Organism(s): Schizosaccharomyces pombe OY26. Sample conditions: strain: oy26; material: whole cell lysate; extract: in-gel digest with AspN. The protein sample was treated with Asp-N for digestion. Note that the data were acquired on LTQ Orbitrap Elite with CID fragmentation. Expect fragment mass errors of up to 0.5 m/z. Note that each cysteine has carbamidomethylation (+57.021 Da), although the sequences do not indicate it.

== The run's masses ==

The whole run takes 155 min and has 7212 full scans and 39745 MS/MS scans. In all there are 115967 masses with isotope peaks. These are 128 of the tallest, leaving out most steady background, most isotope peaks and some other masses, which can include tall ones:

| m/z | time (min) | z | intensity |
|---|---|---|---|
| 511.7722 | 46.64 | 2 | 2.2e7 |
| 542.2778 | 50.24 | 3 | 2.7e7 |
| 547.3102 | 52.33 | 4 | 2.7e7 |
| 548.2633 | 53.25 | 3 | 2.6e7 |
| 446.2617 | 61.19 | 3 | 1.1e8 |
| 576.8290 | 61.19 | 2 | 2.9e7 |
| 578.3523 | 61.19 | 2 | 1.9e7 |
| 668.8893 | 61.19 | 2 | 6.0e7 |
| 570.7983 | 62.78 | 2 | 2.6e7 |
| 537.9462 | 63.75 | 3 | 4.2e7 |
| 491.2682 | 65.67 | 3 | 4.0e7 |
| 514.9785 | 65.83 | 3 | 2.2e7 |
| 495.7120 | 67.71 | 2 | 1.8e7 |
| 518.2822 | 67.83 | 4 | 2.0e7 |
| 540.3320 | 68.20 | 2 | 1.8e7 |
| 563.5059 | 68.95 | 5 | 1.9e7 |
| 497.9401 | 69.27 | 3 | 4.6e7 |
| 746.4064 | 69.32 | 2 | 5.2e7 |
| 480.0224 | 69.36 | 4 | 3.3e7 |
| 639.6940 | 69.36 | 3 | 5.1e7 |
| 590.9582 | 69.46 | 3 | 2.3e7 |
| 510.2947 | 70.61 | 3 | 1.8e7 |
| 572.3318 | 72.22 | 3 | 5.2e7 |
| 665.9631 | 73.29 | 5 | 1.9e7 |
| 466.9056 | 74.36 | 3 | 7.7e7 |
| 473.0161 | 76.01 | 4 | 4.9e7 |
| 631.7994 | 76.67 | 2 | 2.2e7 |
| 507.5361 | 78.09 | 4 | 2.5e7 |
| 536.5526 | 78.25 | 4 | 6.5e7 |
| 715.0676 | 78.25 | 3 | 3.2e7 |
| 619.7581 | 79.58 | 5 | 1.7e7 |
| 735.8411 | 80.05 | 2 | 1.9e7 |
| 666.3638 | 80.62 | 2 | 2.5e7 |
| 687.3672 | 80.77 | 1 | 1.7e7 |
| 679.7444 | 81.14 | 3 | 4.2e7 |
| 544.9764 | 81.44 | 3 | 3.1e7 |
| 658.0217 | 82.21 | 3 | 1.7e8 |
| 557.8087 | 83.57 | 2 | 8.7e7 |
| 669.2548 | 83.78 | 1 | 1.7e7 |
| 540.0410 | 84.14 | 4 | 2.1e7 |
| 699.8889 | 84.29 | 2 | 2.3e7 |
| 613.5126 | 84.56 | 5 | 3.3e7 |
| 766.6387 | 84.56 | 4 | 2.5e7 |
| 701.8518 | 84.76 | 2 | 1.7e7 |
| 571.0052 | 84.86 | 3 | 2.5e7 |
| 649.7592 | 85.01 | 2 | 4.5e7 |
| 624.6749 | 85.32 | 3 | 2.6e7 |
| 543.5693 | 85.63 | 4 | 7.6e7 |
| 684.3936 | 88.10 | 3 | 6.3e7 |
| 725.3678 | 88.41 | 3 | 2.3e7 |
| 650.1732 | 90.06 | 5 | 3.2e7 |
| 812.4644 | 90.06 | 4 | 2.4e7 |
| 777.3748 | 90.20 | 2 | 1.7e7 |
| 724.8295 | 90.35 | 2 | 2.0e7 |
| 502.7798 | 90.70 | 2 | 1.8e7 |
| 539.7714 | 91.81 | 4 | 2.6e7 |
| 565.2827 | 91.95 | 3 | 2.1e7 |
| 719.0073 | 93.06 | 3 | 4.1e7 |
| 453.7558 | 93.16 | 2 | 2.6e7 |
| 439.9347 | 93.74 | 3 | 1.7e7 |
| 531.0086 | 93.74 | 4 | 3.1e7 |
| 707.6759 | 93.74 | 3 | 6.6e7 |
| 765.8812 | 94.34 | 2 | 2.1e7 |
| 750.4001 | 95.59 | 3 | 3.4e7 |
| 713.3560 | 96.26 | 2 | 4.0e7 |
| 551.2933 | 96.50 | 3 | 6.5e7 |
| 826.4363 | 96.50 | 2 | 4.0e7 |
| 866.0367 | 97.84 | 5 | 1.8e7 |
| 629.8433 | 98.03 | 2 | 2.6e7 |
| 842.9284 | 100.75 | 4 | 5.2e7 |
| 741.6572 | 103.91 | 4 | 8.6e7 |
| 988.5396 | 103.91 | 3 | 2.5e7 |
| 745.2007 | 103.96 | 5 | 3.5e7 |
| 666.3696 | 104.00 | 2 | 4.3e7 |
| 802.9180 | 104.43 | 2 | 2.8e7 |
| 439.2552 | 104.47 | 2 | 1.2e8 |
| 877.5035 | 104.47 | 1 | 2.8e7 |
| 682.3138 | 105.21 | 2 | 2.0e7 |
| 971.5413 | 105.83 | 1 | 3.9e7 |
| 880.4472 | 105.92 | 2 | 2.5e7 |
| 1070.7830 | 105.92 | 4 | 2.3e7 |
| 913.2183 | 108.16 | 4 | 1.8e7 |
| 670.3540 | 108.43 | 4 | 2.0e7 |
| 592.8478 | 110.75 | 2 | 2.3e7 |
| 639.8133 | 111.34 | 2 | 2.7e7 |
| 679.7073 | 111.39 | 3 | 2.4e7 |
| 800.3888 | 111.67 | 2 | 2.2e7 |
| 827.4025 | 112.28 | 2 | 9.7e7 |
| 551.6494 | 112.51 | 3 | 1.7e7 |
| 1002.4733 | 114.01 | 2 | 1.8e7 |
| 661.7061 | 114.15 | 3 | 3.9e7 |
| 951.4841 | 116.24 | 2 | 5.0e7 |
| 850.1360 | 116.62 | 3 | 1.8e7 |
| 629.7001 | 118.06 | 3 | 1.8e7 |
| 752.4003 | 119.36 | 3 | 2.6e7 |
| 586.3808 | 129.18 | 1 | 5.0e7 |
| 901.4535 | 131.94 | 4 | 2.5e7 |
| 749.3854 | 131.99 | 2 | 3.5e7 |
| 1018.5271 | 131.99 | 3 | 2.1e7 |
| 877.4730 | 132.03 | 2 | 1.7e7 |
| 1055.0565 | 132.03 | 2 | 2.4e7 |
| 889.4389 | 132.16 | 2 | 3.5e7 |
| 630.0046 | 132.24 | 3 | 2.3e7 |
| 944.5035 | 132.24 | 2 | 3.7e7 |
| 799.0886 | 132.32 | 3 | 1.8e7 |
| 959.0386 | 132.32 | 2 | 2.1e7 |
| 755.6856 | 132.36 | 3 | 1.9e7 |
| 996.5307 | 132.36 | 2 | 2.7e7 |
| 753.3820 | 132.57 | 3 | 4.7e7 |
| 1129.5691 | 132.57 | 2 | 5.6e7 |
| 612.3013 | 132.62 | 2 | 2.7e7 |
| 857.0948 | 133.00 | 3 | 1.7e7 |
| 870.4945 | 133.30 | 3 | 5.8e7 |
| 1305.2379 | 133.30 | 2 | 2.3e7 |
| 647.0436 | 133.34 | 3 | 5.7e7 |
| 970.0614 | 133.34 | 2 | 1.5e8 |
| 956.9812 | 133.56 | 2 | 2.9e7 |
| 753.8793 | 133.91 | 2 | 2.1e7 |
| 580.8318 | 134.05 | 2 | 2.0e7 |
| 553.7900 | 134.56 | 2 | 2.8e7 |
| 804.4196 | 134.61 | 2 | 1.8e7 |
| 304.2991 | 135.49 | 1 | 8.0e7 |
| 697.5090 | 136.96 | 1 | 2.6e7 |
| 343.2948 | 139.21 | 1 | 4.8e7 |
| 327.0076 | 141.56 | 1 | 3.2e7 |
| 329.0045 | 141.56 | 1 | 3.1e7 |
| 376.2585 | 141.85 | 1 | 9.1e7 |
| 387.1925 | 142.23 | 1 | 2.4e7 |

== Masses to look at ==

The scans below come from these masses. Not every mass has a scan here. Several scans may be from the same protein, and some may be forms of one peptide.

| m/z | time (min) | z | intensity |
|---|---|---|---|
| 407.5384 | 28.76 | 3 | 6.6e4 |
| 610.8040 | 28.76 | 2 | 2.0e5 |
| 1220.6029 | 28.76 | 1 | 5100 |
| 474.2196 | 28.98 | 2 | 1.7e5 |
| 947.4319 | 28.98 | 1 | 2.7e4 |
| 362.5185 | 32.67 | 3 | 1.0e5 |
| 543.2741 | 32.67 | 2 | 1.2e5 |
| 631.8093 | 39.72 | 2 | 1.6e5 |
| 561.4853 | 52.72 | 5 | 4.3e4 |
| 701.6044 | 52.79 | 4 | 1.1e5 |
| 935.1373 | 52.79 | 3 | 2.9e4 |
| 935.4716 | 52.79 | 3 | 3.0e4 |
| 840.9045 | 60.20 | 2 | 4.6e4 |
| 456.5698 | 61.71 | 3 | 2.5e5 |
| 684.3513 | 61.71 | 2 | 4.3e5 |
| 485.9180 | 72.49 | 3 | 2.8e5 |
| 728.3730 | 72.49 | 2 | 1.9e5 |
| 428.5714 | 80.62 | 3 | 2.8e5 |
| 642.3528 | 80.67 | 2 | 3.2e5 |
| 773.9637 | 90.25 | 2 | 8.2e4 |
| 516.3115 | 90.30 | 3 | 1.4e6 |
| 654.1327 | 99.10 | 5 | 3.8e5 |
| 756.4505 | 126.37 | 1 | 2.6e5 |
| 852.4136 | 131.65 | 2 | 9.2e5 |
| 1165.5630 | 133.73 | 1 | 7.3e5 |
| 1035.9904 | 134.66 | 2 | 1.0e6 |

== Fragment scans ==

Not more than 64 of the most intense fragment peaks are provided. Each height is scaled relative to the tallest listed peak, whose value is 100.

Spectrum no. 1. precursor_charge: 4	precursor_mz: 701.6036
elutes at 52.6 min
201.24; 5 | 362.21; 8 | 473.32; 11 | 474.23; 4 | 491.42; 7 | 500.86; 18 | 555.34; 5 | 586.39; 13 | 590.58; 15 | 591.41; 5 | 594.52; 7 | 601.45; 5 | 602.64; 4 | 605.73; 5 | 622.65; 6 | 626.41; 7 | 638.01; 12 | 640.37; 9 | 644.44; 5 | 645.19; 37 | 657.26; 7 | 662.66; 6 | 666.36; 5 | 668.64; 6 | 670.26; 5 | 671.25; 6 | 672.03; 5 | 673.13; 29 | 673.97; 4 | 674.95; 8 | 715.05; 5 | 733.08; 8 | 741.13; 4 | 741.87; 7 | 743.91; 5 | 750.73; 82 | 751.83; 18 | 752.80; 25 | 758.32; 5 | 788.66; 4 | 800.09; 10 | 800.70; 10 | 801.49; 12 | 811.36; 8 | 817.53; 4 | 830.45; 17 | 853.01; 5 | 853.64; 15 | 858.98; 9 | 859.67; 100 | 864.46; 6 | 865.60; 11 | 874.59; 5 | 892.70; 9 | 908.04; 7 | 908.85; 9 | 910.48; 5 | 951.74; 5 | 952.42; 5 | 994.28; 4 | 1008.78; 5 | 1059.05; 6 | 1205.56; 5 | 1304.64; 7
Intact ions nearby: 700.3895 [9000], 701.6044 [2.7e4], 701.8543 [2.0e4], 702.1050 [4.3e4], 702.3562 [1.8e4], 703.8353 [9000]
Peak assignments: 362.21 y3 +SQK, 491.42 y4 +E, 590.58 y5 +V, 817.53 y7 +KV, 874.59 y8 +G, 638.01 y12 2+, 750.73 y14 2+ +PK, 500.86 y14 3+, 800.09 y15 2+ +V, 864.46 y16 2+ +E, 908.04 y17 2+ +S, 951.74 y18 2+ +S, 1008.78 y19 2+ +N, 673.13 y19 3+, 830.45 y23 3+, 1205.56 b11, 1304.64 b12 +V, 865.60 b16 2+, 201.24 a2, 473.32 y4-H2O or y9 2+, 591.41 y5 iso1
Ranked matches: {"DISSKQENSSEVPKAEEAGKVVESQK": 0.99}

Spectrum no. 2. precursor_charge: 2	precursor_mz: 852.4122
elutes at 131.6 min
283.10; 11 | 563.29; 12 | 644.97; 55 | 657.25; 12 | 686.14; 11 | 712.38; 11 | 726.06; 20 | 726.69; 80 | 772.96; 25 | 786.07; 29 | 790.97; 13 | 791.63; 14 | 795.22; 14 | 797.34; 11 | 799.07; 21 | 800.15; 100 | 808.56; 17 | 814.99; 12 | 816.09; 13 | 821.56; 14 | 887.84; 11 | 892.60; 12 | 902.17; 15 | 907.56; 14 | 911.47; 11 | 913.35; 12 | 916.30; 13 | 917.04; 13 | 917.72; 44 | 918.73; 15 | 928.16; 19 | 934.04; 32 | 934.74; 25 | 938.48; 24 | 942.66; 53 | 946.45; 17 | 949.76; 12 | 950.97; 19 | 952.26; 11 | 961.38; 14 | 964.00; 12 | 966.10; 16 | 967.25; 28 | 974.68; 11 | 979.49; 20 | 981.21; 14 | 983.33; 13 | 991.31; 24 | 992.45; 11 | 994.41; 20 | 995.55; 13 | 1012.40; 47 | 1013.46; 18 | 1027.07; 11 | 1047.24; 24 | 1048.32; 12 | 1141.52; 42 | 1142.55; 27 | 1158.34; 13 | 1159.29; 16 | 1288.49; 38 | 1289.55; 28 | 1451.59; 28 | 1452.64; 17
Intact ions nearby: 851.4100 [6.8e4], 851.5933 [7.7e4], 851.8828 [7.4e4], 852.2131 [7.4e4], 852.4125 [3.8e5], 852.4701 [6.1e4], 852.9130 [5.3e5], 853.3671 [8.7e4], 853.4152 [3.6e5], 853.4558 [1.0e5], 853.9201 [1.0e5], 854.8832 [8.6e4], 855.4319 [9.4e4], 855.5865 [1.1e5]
Peak assignments: 657.25 b6, 913.35 b8 +KQ, 1012.40 b9 +V, 1141.52 b10 +E, 1288.49 b11 +F, 644.97 b11 2+, 1451.59 b12 +Y, 726.69 b12 2+, 800.15 b13 2+ +F, 994.41 b9-H2O, 995.55 b9-H2O iso1, 1013.46 b9 iso1, 1142.55 b10 iso1, 1289.55 b11 iso1, 1452.64 b12 iso1
Ranked matches: {"DEAEVLKQVEFYFS": 0.99}

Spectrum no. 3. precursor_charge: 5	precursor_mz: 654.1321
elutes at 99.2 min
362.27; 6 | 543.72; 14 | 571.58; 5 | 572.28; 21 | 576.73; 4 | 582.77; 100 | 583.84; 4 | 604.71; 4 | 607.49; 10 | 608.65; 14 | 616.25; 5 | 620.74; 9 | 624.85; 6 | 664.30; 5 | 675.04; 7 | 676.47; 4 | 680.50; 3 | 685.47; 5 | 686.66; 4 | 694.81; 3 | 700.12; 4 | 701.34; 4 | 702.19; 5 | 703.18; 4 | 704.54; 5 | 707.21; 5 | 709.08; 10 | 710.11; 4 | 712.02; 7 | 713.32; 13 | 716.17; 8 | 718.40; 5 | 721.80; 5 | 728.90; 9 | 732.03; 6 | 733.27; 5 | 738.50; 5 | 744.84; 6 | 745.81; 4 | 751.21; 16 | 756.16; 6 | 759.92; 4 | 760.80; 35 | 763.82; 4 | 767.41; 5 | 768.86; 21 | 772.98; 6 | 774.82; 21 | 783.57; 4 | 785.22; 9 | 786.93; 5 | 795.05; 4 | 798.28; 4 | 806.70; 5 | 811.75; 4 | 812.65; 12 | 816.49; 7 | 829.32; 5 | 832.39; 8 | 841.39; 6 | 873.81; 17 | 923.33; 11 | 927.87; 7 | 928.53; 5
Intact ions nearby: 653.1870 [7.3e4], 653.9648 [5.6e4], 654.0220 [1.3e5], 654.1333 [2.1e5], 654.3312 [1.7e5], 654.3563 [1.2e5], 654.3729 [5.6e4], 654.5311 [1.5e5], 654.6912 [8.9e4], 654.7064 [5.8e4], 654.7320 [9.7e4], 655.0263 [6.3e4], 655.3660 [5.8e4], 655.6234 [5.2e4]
Peak assignments: 607.49 y11 2+, 728.90 y13 2+ +EN, 713.32 y18 3+, 774.82 y20 3+ +AL
Ranked matches: {"DEKDDTQIALEKFFEENAGPISAVRMRR at M+1": 0.90}

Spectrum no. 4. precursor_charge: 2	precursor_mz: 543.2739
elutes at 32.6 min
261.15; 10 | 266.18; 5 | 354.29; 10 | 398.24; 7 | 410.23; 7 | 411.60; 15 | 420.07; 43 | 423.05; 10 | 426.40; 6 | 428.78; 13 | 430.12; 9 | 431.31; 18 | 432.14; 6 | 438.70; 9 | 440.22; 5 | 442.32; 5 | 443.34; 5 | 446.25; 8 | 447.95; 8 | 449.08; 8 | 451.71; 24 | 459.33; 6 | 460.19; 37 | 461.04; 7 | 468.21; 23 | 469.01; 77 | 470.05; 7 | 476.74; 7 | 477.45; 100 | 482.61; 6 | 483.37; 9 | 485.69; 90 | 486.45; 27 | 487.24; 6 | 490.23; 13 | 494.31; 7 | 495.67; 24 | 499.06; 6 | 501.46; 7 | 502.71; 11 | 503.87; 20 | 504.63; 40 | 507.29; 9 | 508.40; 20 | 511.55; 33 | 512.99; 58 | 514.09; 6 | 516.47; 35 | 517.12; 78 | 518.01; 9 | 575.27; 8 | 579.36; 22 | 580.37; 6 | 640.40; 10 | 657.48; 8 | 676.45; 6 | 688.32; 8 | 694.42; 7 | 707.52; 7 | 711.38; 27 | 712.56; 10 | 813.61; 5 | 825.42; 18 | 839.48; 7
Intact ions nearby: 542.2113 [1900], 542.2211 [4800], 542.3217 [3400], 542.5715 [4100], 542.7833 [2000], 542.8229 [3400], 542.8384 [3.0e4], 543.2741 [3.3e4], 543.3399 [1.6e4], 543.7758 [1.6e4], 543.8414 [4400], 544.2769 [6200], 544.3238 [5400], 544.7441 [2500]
Peak assignments: 261.15 y2 +KN, 398.24 y3 +H, 511.55 y4 +L, 640.40 y5 +E, 711.38 y6 +A, 839.48 y7 +K, 420.07 y7 2+, 485.69 y8 2+ +M, 446.25 b4, 575.27 b5 +E, 688.32 b6 +L, 825.42 b7 +H, 477.45 b8 2+ +K, 494.31 y4-NH3, 694.42 y6-NH3, 712.56 y6 iso1
Ranked matches: {"DMKAELHKN": 0.99}

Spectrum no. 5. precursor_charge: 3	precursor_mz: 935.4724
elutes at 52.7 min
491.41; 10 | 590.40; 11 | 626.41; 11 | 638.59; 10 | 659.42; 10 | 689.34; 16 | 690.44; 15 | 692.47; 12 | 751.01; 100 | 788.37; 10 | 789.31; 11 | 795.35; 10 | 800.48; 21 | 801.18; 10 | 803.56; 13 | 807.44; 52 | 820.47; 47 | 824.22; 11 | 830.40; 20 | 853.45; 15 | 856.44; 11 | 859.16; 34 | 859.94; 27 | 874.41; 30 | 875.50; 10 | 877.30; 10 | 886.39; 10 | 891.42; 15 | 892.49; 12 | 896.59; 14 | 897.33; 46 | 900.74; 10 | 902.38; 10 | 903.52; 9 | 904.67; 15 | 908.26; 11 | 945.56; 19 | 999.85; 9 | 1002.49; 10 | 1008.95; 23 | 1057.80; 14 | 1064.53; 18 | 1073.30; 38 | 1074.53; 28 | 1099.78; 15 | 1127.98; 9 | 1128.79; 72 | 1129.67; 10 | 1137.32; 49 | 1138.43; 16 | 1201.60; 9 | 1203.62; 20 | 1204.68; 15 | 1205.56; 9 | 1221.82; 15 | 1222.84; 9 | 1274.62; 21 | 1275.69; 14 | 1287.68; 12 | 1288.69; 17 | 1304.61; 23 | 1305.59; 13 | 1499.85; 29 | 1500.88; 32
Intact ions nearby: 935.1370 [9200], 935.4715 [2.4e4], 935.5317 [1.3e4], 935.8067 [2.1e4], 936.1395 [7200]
Peak assignments: 590.40 y5, 689.34 y6 +V, 874.41 y8 +GK, 945.56 y9 +A, 1074.53 y10 +E, 1203.62 y11 +E, 1274.62 y12 +A, 1499.85 y14 +PK, 908.26 y17 2+ +SEV, 1008.95 y19 2+ +NS, 1073.30 y20 2+ +E, 1137.32 y21 2+ +Q, 1201.60 y22 2+ +K, 830.40 y23 3+ +S, 859.16 y24 3+ +S, 659.42 b6, 788.37 b7 +E, 902.38 b8 +N, 1304.61 b12, 1221.82 b23 2+, 692.47 b13-H2O 2+, 801.18 b15 2+ or y22 3+, 856.44 y8-H2O or b16-H2O 2+, 875.50 y8 iso1, 1204.68 y11 iso1, 1275.69 y12 iso1, 1305.59 b12 iso1, 1500.88 y14 iso1
Ranked matches: {"DISSKQENSSEVPKAEEAGKVVESQK at M+1": 0.95}

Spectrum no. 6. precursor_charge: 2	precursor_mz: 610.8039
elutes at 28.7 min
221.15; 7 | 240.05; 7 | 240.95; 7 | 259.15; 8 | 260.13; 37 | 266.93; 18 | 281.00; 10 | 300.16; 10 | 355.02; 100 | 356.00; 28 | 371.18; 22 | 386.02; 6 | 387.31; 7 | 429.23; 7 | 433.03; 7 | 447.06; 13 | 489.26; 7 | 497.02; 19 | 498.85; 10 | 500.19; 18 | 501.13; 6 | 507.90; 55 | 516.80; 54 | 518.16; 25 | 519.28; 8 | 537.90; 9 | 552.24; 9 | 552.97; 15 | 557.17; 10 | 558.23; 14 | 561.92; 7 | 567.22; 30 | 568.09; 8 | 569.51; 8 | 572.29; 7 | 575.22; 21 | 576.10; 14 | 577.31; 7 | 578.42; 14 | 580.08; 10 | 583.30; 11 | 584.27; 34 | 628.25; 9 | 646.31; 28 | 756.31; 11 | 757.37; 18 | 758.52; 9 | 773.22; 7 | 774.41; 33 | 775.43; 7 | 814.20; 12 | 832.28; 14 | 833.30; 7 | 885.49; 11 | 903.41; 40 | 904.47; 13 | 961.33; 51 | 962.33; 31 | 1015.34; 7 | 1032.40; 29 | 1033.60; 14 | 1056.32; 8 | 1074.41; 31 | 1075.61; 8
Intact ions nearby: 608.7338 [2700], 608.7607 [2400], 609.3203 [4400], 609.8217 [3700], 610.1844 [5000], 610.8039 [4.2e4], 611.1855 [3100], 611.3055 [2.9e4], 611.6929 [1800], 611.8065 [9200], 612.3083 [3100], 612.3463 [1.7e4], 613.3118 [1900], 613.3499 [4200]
Peak assignments: 260.13 y2 +IK, 518.16 y4 +EE, 646.31 y5 +K, 774.41 y6 +Q, 903.41 y7 +E, 1032.40 y8 +E, 516.80 y8 2+, 567.22 y9 2+ +T, 447.06 b4, 575.22 b5 +Q, 832.28 b7 +KE, 961.33 b8 +E, 1074.41 b9 +I, 537.90 b9 2+, 371.18 y3-H2O, 500.19 y4-H2O, 757.37 y6-NH3, 1015.34 y8-NH3, 300.16 b3-H2O, 429.23 b4-H2O, 557.17 b5-H2O, 814.20 b7-H2O, 1056.32 b9-H2O, 558.23 b5-NH3 or y9-H2O 2+, 519.28 y4 iso1, 758.52 y6-NH3 iso1, 775.43 y6 iso1, 833.30 b7 iso1, 904.47 y7 iso1, 962.33 b8 iso1, 1075.61 b9 iso1
Ranked matches: {"STEEQKEEIK": 0.99}

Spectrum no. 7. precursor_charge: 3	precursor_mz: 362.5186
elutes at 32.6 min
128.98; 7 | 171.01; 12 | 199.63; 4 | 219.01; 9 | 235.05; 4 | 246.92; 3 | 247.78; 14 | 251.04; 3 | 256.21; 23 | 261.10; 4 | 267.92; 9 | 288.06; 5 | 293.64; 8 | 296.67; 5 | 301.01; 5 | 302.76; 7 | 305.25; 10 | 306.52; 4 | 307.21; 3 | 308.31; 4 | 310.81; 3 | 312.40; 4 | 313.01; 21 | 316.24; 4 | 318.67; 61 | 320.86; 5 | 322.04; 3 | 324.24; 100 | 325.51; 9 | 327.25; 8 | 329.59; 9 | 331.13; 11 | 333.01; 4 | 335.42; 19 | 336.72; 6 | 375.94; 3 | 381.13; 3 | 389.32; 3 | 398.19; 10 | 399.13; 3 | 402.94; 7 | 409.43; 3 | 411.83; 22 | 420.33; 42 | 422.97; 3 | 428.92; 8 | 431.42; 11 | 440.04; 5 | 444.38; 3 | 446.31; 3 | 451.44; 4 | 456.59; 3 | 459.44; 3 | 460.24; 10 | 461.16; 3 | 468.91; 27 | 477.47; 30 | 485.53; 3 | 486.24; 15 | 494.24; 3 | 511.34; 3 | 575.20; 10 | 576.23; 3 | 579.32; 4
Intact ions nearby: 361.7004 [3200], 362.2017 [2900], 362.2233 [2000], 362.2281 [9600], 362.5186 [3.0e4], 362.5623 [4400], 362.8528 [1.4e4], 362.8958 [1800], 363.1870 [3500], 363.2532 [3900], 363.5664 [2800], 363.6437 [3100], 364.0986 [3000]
Same neutral mass as scan 4, in a different charge state and at about the same time. Shared peaks include scan 4's b4, b5, b8 2+, y2, y3, y4 and y7 2+.
Peak assignments: 261.10 y2 +KN, 398.19 y3 +H, 511.34 y4 +L, 256.21 y4 2+, 420.33 y7 2+ +KAE, 486.24 y8 2+ +M, 324.24 y8 3+, 446.31 b4, 575.20 b5 +E, 477.47 b8 2+ +LHK, 318.67 b8 3+, 219.01 a2, 399.13 y3 iso1, 576.23 b5 iso1
Ranked matches: {"DMKAELHKN": 0.99}

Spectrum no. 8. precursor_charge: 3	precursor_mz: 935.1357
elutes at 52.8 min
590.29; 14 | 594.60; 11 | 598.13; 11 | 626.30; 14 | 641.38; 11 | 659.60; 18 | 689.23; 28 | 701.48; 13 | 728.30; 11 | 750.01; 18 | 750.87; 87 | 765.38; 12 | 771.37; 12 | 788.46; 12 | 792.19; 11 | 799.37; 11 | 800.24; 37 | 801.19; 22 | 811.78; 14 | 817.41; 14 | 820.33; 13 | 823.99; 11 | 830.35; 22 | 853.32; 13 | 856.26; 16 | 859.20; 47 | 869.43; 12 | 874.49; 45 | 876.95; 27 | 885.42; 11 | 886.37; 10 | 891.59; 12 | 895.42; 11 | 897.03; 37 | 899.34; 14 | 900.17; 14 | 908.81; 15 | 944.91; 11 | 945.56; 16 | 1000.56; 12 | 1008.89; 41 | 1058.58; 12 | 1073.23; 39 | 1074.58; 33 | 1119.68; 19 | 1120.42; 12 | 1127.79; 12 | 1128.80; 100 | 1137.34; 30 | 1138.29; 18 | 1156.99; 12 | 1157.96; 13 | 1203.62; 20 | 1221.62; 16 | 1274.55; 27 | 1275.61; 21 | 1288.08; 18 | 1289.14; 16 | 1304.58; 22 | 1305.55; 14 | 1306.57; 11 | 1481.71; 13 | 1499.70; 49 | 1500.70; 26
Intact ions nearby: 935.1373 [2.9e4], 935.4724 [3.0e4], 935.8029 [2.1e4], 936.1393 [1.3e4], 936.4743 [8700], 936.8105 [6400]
The same neutral mass as scan 1, in a different charge state and at about the same time. Shared peaks include that scan's b12, y5, y7, y8, y14 2+, y15 2+, y19 2+ and y23 3+.
Peak assignments: 590.29 y5, 689.23 y6 +V, 817.41 y7 +K, 874.49 y8 +G, 945.56 y9 +A, 1074.58 y10 +E, 1203.62 y11 +E, 1274.55 y12 +A, 1499.70 y14 +PK, 750.87 y14 2+, 800.24 y15 2+ +V, 1008.89 y19 2+, 1073.23 y20 2+ +E, 1137.34 y21 2+ +Q, 830.35 y23 3+ +SK, 1288.08 y24 2+ +S, 859.20 y24 3+, 897.03 y25 3+ +I, 788.46 b7, 1304.58 b12, 701.48 b13 2+ +P, 765.38 b14 2+ +K, 1156.99 b22 2+, 1221.62 b23 2+ +E, 641.38 b6-H2O, 771.37 b7-NH3, 885.42 b8-NH3, 1275.61 y12 iso1, 1305.55 b12 iso1, 1500.70 y14 iso1
Ranked matches: {"DISSKQENSSEVPKAEEAGKVVESQK": 0.99}

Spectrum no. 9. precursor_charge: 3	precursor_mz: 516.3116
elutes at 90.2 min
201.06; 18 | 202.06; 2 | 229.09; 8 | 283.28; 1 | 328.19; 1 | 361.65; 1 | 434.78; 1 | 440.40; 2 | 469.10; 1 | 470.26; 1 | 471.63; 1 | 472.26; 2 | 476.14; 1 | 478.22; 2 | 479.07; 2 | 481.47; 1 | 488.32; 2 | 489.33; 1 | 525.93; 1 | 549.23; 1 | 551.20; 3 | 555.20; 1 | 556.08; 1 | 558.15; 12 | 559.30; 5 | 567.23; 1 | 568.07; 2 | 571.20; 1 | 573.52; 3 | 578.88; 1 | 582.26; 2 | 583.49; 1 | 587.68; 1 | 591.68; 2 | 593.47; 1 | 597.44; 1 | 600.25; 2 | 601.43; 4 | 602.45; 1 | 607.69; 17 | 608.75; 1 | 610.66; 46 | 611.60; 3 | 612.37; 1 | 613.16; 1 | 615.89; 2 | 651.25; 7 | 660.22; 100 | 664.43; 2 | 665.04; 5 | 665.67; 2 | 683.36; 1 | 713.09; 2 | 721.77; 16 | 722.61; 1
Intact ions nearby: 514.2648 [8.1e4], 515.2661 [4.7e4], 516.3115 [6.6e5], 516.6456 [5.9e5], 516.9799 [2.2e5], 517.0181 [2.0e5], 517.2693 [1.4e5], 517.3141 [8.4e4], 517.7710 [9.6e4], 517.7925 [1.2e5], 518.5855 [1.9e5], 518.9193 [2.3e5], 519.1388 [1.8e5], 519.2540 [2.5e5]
Peak assignments: 610.66 y11 2+, 660.22 y12 2+ +V, 440.40 y12 3+, 478.22 y13 3+ +L, 229.09 b2 +DL, 665.04 b12 2+, 721.77 b13 2+ +L, 601.43 y11-H2O 2+, 201.06 a2 or y2-H2O
Ranked matches: {"DLVGGKLKKFLELS": 0.99}

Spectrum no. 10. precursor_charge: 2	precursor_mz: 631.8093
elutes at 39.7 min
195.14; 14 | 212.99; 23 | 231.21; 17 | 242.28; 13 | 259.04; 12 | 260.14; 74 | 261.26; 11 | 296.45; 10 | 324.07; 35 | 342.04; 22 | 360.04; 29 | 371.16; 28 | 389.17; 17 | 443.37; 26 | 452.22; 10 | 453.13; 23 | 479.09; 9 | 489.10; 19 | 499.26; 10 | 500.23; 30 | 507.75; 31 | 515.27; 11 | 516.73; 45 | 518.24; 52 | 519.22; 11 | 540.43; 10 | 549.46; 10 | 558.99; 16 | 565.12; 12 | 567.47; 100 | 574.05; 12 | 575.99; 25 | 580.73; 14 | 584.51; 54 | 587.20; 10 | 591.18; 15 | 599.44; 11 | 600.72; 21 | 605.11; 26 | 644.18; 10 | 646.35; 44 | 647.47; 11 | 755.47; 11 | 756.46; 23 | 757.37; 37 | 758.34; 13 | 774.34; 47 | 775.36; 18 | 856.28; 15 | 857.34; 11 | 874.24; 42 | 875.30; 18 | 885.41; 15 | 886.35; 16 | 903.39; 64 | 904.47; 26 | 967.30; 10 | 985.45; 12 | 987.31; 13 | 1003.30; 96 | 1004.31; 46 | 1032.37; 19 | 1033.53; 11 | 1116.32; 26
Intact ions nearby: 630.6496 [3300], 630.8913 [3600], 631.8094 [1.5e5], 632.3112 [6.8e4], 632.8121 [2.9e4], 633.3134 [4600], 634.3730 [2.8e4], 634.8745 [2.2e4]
Compared with scan 6, the neutral mass is about 42.01 Da heavier. Shared peaks include that scan's y2, y4, y5, y6, y7, y8, y8 2+ and y9 2+. Shifted by that mass: scan 6's b4 to 489.10, b7 to 874.24, b8 to 1003.30, b9 to 1116.32.
Peak assignments: 260.14 y2 +IK, 389.17 y3 +E, 518.24 y4 +E, 646.35 y5 +K, 324.07 y5 2+, 774.34 y6 +Q, 903.39 y7 +E, 452.22 y7 2+, 1032.37 y8 +E, 516.73 y8 2+, 567.47 y9 2+ +T, 360.04 b3 +[+42.0106]-STE, 489.10 b4 +E, 874.24 b7 +QKE, 1003.30 b8 +E, 1116.32 b9 +I, 371.16 y3-H2O, 500.23 y4-H2O, 885.41 y7-H2O, 886.35 y7-NH3, 212.99 b2-H2O, 342.04 b3-H2O, 856.28 b7-H2O, 519.22 y4 iso1, 647.47 y5 iso1, 775.36 y6 iso1, 875.30 b7 iso1, 904.47 y7 iso1, 1004.31 b8 iso1, 1033.53 y8 iso1
Ranked matches: {"[+42.0106]-STEEQKEEIK": 0.99}

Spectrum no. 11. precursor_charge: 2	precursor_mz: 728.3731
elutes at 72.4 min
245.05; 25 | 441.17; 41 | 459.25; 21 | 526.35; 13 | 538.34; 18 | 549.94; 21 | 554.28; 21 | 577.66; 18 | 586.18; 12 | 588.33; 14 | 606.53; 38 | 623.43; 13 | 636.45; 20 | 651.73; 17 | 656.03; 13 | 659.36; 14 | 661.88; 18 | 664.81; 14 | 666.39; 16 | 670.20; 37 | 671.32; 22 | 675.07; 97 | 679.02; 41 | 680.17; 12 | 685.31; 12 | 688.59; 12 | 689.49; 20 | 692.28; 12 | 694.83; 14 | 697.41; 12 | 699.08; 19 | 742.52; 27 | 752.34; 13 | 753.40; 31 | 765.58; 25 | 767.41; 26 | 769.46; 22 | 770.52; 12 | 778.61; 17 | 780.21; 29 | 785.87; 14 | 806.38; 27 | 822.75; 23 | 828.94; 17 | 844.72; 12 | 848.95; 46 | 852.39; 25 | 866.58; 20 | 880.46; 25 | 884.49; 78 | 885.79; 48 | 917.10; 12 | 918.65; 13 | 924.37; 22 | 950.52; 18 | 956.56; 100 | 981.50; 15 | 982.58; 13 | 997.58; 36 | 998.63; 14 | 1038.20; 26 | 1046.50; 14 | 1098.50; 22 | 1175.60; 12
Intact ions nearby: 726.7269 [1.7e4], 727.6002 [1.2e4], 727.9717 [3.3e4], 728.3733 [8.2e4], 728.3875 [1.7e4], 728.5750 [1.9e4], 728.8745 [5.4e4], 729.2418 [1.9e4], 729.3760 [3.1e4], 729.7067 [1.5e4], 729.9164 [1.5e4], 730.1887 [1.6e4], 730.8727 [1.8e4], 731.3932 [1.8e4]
Peak assignments: 538.34 y4, 666.39 y5 +K, 753.40 y6 +S, 884.49 y7 +M, 997.58 y8 +I, 1098.50 y9 +T, 549.94 y9 2+, 606.53 y10 2+ +L, 245.05 b2 +DE, 459.25 b4 +LT, 1046.50 b9, 1175.60 b10 +E, 441.17 b4-H2O, 554.28 b5-H2O, 685.31 b6-H2O, 998.63 y8 iso1
Ranked matches: {"DELTIMSKKEYV": 0.99}

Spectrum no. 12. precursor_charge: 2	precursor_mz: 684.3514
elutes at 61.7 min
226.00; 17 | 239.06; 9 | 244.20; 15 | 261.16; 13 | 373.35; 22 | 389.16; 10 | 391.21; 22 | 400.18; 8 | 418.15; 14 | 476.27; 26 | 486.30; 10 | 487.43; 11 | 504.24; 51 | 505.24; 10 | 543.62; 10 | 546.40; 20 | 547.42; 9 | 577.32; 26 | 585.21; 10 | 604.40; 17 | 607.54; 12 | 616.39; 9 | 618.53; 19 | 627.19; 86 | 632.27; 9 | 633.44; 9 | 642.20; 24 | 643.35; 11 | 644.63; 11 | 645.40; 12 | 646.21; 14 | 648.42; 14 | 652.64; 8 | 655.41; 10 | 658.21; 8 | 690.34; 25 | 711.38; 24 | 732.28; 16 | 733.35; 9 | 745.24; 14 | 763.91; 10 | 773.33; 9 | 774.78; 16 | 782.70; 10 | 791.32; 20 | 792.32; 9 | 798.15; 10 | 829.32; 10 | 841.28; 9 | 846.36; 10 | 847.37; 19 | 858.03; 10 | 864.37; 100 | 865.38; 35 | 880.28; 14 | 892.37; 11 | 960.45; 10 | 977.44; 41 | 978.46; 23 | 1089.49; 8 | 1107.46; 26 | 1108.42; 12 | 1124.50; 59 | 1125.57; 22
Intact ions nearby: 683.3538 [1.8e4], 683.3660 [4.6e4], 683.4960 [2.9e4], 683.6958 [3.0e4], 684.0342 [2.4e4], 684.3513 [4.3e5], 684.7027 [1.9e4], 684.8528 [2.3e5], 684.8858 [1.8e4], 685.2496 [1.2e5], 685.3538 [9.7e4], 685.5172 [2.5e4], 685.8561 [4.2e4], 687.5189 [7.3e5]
Peak assignments: 261.16 y2 +KN, 389.16 y3 +Q, 577.32 y5 +TS, 864.37 y7 +WT, 977.44 y8 +L, 1124.50 y9 +F, 627.19 y10 2+ +K, 391.21 b3 +DKF, 504.24 b4 +L, 690.34 b5 +W, 791.32 b6 +T, 892.37 b7 +T, 1107.46 b9 +SQ, 846.36 y7-H2O, 847.37 y7-NH3, 960.45 y8-NH3, 226.00 b2-H2O, 486.30 b4-H2O, 773.33 b6-H2O, 1089.49 b9-H2O, 476.27 y4 or a4, 505.24 b4 iso1, 792.32 b6 iso1, 865.38 y7 iso1, 978.46 y8 iso1, 1108.42 b9 iso1, 1125.57 y9 iso1
Ranked matches: {"DKFLWTTSQKN": 0.99}

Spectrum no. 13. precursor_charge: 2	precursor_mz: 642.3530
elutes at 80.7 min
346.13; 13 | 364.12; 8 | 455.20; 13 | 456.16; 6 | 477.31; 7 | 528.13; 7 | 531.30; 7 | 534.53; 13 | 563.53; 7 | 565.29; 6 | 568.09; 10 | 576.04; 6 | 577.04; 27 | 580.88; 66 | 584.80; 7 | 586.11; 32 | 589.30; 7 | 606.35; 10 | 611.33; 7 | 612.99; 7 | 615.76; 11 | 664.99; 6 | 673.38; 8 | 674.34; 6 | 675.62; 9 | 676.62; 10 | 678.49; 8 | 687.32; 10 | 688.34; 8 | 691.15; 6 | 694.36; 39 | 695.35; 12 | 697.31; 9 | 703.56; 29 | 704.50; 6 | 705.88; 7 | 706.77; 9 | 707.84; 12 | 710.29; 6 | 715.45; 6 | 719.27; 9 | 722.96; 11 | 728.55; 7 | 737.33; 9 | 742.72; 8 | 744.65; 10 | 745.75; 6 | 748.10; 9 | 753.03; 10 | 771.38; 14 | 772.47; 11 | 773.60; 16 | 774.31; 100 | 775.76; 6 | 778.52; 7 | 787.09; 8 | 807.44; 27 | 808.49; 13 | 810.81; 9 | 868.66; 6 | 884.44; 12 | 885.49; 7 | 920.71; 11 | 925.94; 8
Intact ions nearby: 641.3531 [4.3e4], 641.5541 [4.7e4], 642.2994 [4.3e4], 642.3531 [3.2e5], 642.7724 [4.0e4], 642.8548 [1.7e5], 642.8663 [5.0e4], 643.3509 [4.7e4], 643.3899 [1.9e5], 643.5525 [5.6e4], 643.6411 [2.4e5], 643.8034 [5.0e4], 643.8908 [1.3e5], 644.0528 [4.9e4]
Peak assignments: 531.30 y4, 694.36 y5 +Y, 807.44 y6 +I, 920.71 y7 +L, 534.53 y8 2+ +F, 364.12 b3 +DTF, 477.31 b4 +L, 346.13 b3-H2O, 695.35 y5 iso1, 808.49 y6 iso1
Ranked matches: {"DTFLIYRKDL": 0.99}

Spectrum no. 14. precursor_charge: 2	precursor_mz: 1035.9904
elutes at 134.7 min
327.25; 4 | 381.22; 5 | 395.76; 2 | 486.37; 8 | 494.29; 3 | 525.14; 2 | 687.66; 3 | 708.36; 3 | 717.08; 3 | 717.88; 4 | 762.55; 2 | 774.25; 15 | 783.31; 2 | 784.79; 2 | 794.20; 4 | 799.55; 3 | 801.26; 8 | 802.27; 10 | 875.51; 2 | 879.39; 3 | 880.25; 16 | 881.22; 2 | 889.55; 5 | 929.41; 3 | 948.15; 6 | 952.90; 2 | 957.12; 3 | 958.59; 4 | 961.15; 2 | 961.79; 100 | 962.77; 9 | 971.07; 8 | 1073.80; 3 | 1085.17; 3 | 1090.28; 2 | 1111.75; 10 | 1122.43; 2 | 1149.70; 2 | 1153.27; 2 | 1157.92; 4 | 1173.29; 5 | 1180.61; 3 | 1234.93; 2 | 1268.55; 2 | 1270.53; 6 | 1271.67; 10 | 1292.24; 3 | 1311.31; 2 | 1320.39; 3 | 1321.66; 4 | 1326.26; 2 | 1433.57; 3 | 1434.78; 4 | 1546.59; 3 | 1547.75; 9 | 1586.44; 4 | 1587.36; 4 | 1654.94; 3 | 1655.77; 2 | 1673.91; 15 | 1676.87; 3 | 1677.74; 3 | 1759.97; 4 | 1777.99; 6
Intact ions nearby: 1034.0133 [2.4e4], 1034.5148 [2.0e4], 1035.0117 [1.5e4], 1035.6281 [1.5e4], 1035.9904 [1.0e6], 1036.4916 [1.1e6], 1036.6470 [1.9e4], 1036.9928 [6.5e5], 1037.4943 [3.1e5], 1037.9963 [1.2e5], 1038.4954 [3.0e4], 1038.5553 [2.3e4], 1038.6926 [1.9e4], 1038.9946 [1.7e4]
Peak assignments: 525.14 y4, 1270.53 y10, 486.37 b5, 801.26 b8 +PAF, 961.79 b9 +C, 1173.29 b11 +PD, 1320.39 b12 +F, 1433.57 b13 +L, 1546.59 b14 +I, 880.25 y7-H2O, 381.22 b4-H2O, 783.31 b8-H2O, 881.22 y7-H2O iso1, 962.77 b9 iso1
Ranked matches: {"DPSVSPAFCPDFLIETYL": 0.90}

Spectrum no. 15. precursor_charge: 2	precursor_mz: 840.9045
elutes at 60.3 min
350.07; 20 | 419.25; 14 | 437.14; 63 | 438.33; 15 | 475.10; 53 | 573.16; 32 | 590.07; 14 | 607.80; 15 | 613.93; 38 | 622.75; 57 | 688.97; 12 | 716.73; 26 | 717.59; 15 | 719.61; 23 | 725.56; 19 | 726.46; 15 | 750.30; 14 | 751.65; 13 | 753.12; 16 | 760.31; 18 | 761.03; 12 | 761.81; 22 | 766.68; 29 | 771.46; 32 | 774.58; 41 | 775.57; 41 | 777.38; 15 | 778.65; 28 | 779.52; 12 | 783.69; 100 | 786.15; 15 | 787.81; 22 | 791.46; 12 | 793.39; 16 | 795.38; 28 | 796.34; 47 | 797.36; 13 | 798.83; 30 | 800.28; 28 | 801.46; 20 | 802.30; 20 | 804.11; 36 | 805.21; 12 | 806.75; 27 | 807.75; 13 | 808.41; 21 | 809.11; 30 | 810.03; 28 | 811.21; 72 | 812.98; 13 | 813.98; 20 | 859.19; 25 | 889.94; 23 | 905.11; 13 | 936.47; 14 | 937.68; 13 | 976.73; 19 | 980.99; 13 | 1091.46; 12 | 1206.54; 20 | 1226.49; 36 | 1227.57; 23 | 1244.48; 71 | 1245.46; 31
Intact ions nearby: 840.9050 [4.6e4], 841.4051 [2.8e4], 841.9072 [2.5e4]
Peak assignments: none made
Ranked matches: no reliable match

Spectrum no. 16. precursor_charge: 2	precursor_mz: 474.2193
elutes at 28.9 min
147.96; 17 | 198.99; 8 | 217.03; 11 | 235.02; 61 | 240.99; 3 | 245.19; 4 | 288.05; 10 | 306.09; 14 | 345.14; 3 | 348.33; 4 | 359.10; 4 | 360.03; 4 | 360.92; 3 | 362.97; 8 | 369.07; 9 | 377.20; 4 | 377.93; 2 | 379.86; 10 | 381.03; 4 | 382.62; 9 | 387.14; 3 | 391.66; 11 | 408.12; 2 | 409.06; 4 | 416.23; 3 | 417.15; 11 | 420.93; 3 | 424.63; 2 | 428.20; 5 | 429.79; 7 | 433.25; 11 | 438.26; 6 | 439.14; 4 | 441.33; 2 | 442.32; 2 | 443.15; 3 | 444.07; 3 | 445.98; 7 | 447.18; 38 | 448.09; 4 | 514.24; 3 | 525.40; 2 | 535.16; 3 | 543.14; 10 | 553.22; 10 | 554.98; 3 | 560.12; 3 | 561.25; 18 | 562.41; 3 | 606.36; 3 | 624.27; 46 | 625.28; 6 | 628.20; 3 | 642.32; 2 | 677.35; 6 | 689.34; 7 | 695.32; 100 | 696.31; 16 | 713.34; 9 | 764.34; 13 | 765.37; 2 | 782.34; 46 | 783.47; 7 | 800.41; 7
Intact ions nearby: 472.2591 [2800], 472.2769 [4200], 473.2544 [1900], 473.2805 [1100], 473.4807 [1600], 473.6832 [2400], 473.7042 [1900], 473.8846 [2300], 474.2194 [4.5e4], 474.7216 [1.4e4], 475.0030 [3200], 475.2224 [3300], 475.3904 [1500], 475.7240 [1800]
Peak assignments: 147.96 y1 +E, 235.02 y2 +S, 306.09 y3 +A, 377.20 y4 +A, 561.25 y6 +PS, 689.34 y7 +K, 387.14 b3 +EEK, 642.32 b6 +PSA, 713.34 b7 +A, 217.03 y2-H2O, 288.05 y3-H2O, 240.99 b2-H2O, 369.07 b3-H2O, 553.22 b5-H2O, 624.27 b6-H2O, 695.32 b7-H2O, 782.34 b8-H2O, 562.41 y6 iso1
Ranked matches: {"EEKPSAASE": 0.99}

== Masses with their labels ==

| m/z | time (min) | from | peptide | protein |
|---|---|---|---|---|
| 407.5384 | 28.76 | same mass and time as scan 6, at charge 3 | STEEQKEEIK | sla1 |
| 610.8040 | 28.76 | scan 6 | STEEQKEEIK | sla1 |
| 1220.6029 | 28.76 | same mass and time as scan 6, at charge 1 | STEEQKEEIK | sla1 |
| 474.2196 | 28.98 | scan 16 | EEKPSAASE | sla1 |
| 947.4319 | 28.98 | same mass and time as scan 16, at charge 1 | EEKPSAASE | sla1 |
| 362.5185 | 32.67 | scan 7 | DMKAELHKN | sla1 |
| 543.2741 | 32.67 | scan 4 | DMKAELHKN | sla1 |
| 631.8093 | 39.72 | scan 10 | [+42.0106]-STEEQKEEIK | sla1 |
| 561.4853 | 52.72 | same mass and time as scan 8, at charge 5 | DISSKQENSSEVPKAEEAGKVVESQK | sla1 |
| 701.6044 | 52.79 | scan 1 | DISSKQENSSEVPKAEEAGKVVESQK | sla1 |
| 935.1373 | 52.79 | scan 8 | DISSKQENSSEVPKAEEAGKVVESQK | sla1 |
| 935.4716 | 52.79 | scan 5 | DISSKQENSSEVPKAEEAGKVVESQK at M+1 | sla1 |
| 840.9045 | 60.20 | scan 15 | unlabelled | - |
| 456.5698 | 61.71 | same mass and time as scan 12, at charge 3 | DKFLWTTSQKN | sla1 |
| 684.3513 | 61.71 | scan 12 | DKFLWTTSQKN | sla1 |
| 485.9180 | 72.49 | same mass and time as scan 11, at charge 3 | DELTIMSKKEYV | sla1 |
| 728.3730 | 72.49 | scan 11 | DELTIMSKKEYV | sla1 |
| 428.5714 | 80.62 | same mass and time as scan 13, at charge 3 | DTFLIYRKDL | cys2 |
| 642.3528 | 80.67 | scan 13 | DTFLIYRKDL | cys2 |
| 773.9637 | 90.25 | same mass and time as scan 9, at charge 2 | DLVGGKLKKFLELS | cys2 |
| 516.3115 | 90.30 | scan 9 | DLVGGKLKKFLELS | cys2 |
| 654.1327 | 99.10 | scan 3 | DEKDDTQIALEKFFEENAGPISAVRMRR at M+1 | sla1 |
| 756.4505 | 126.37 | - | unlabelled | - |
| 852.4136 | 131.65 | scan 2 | DEAEVLKQVEFYFS | sla1 |
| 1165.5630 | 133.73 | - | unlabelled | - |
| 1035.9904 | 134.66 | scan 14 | DPSVSPAFCPDFLIETYL | cys2 |

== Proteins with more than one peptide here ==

- Scans 1, 2, 3, 4, 5, 6, 7, 8, 10, 11, 12 and 16: 8 peptides of La protein homolog (sla1, P87058). These scans cover residues 2-37, 63-76, 83-93, 163-190, 227-247 and 290-298 of its 298 residues.
- Scans 9, 13 and 14: 3 peptides of Serine O-succinyltransferase (cys2, Q10341). These scans cover residues 313-330 and 481-504 of its 504 residues.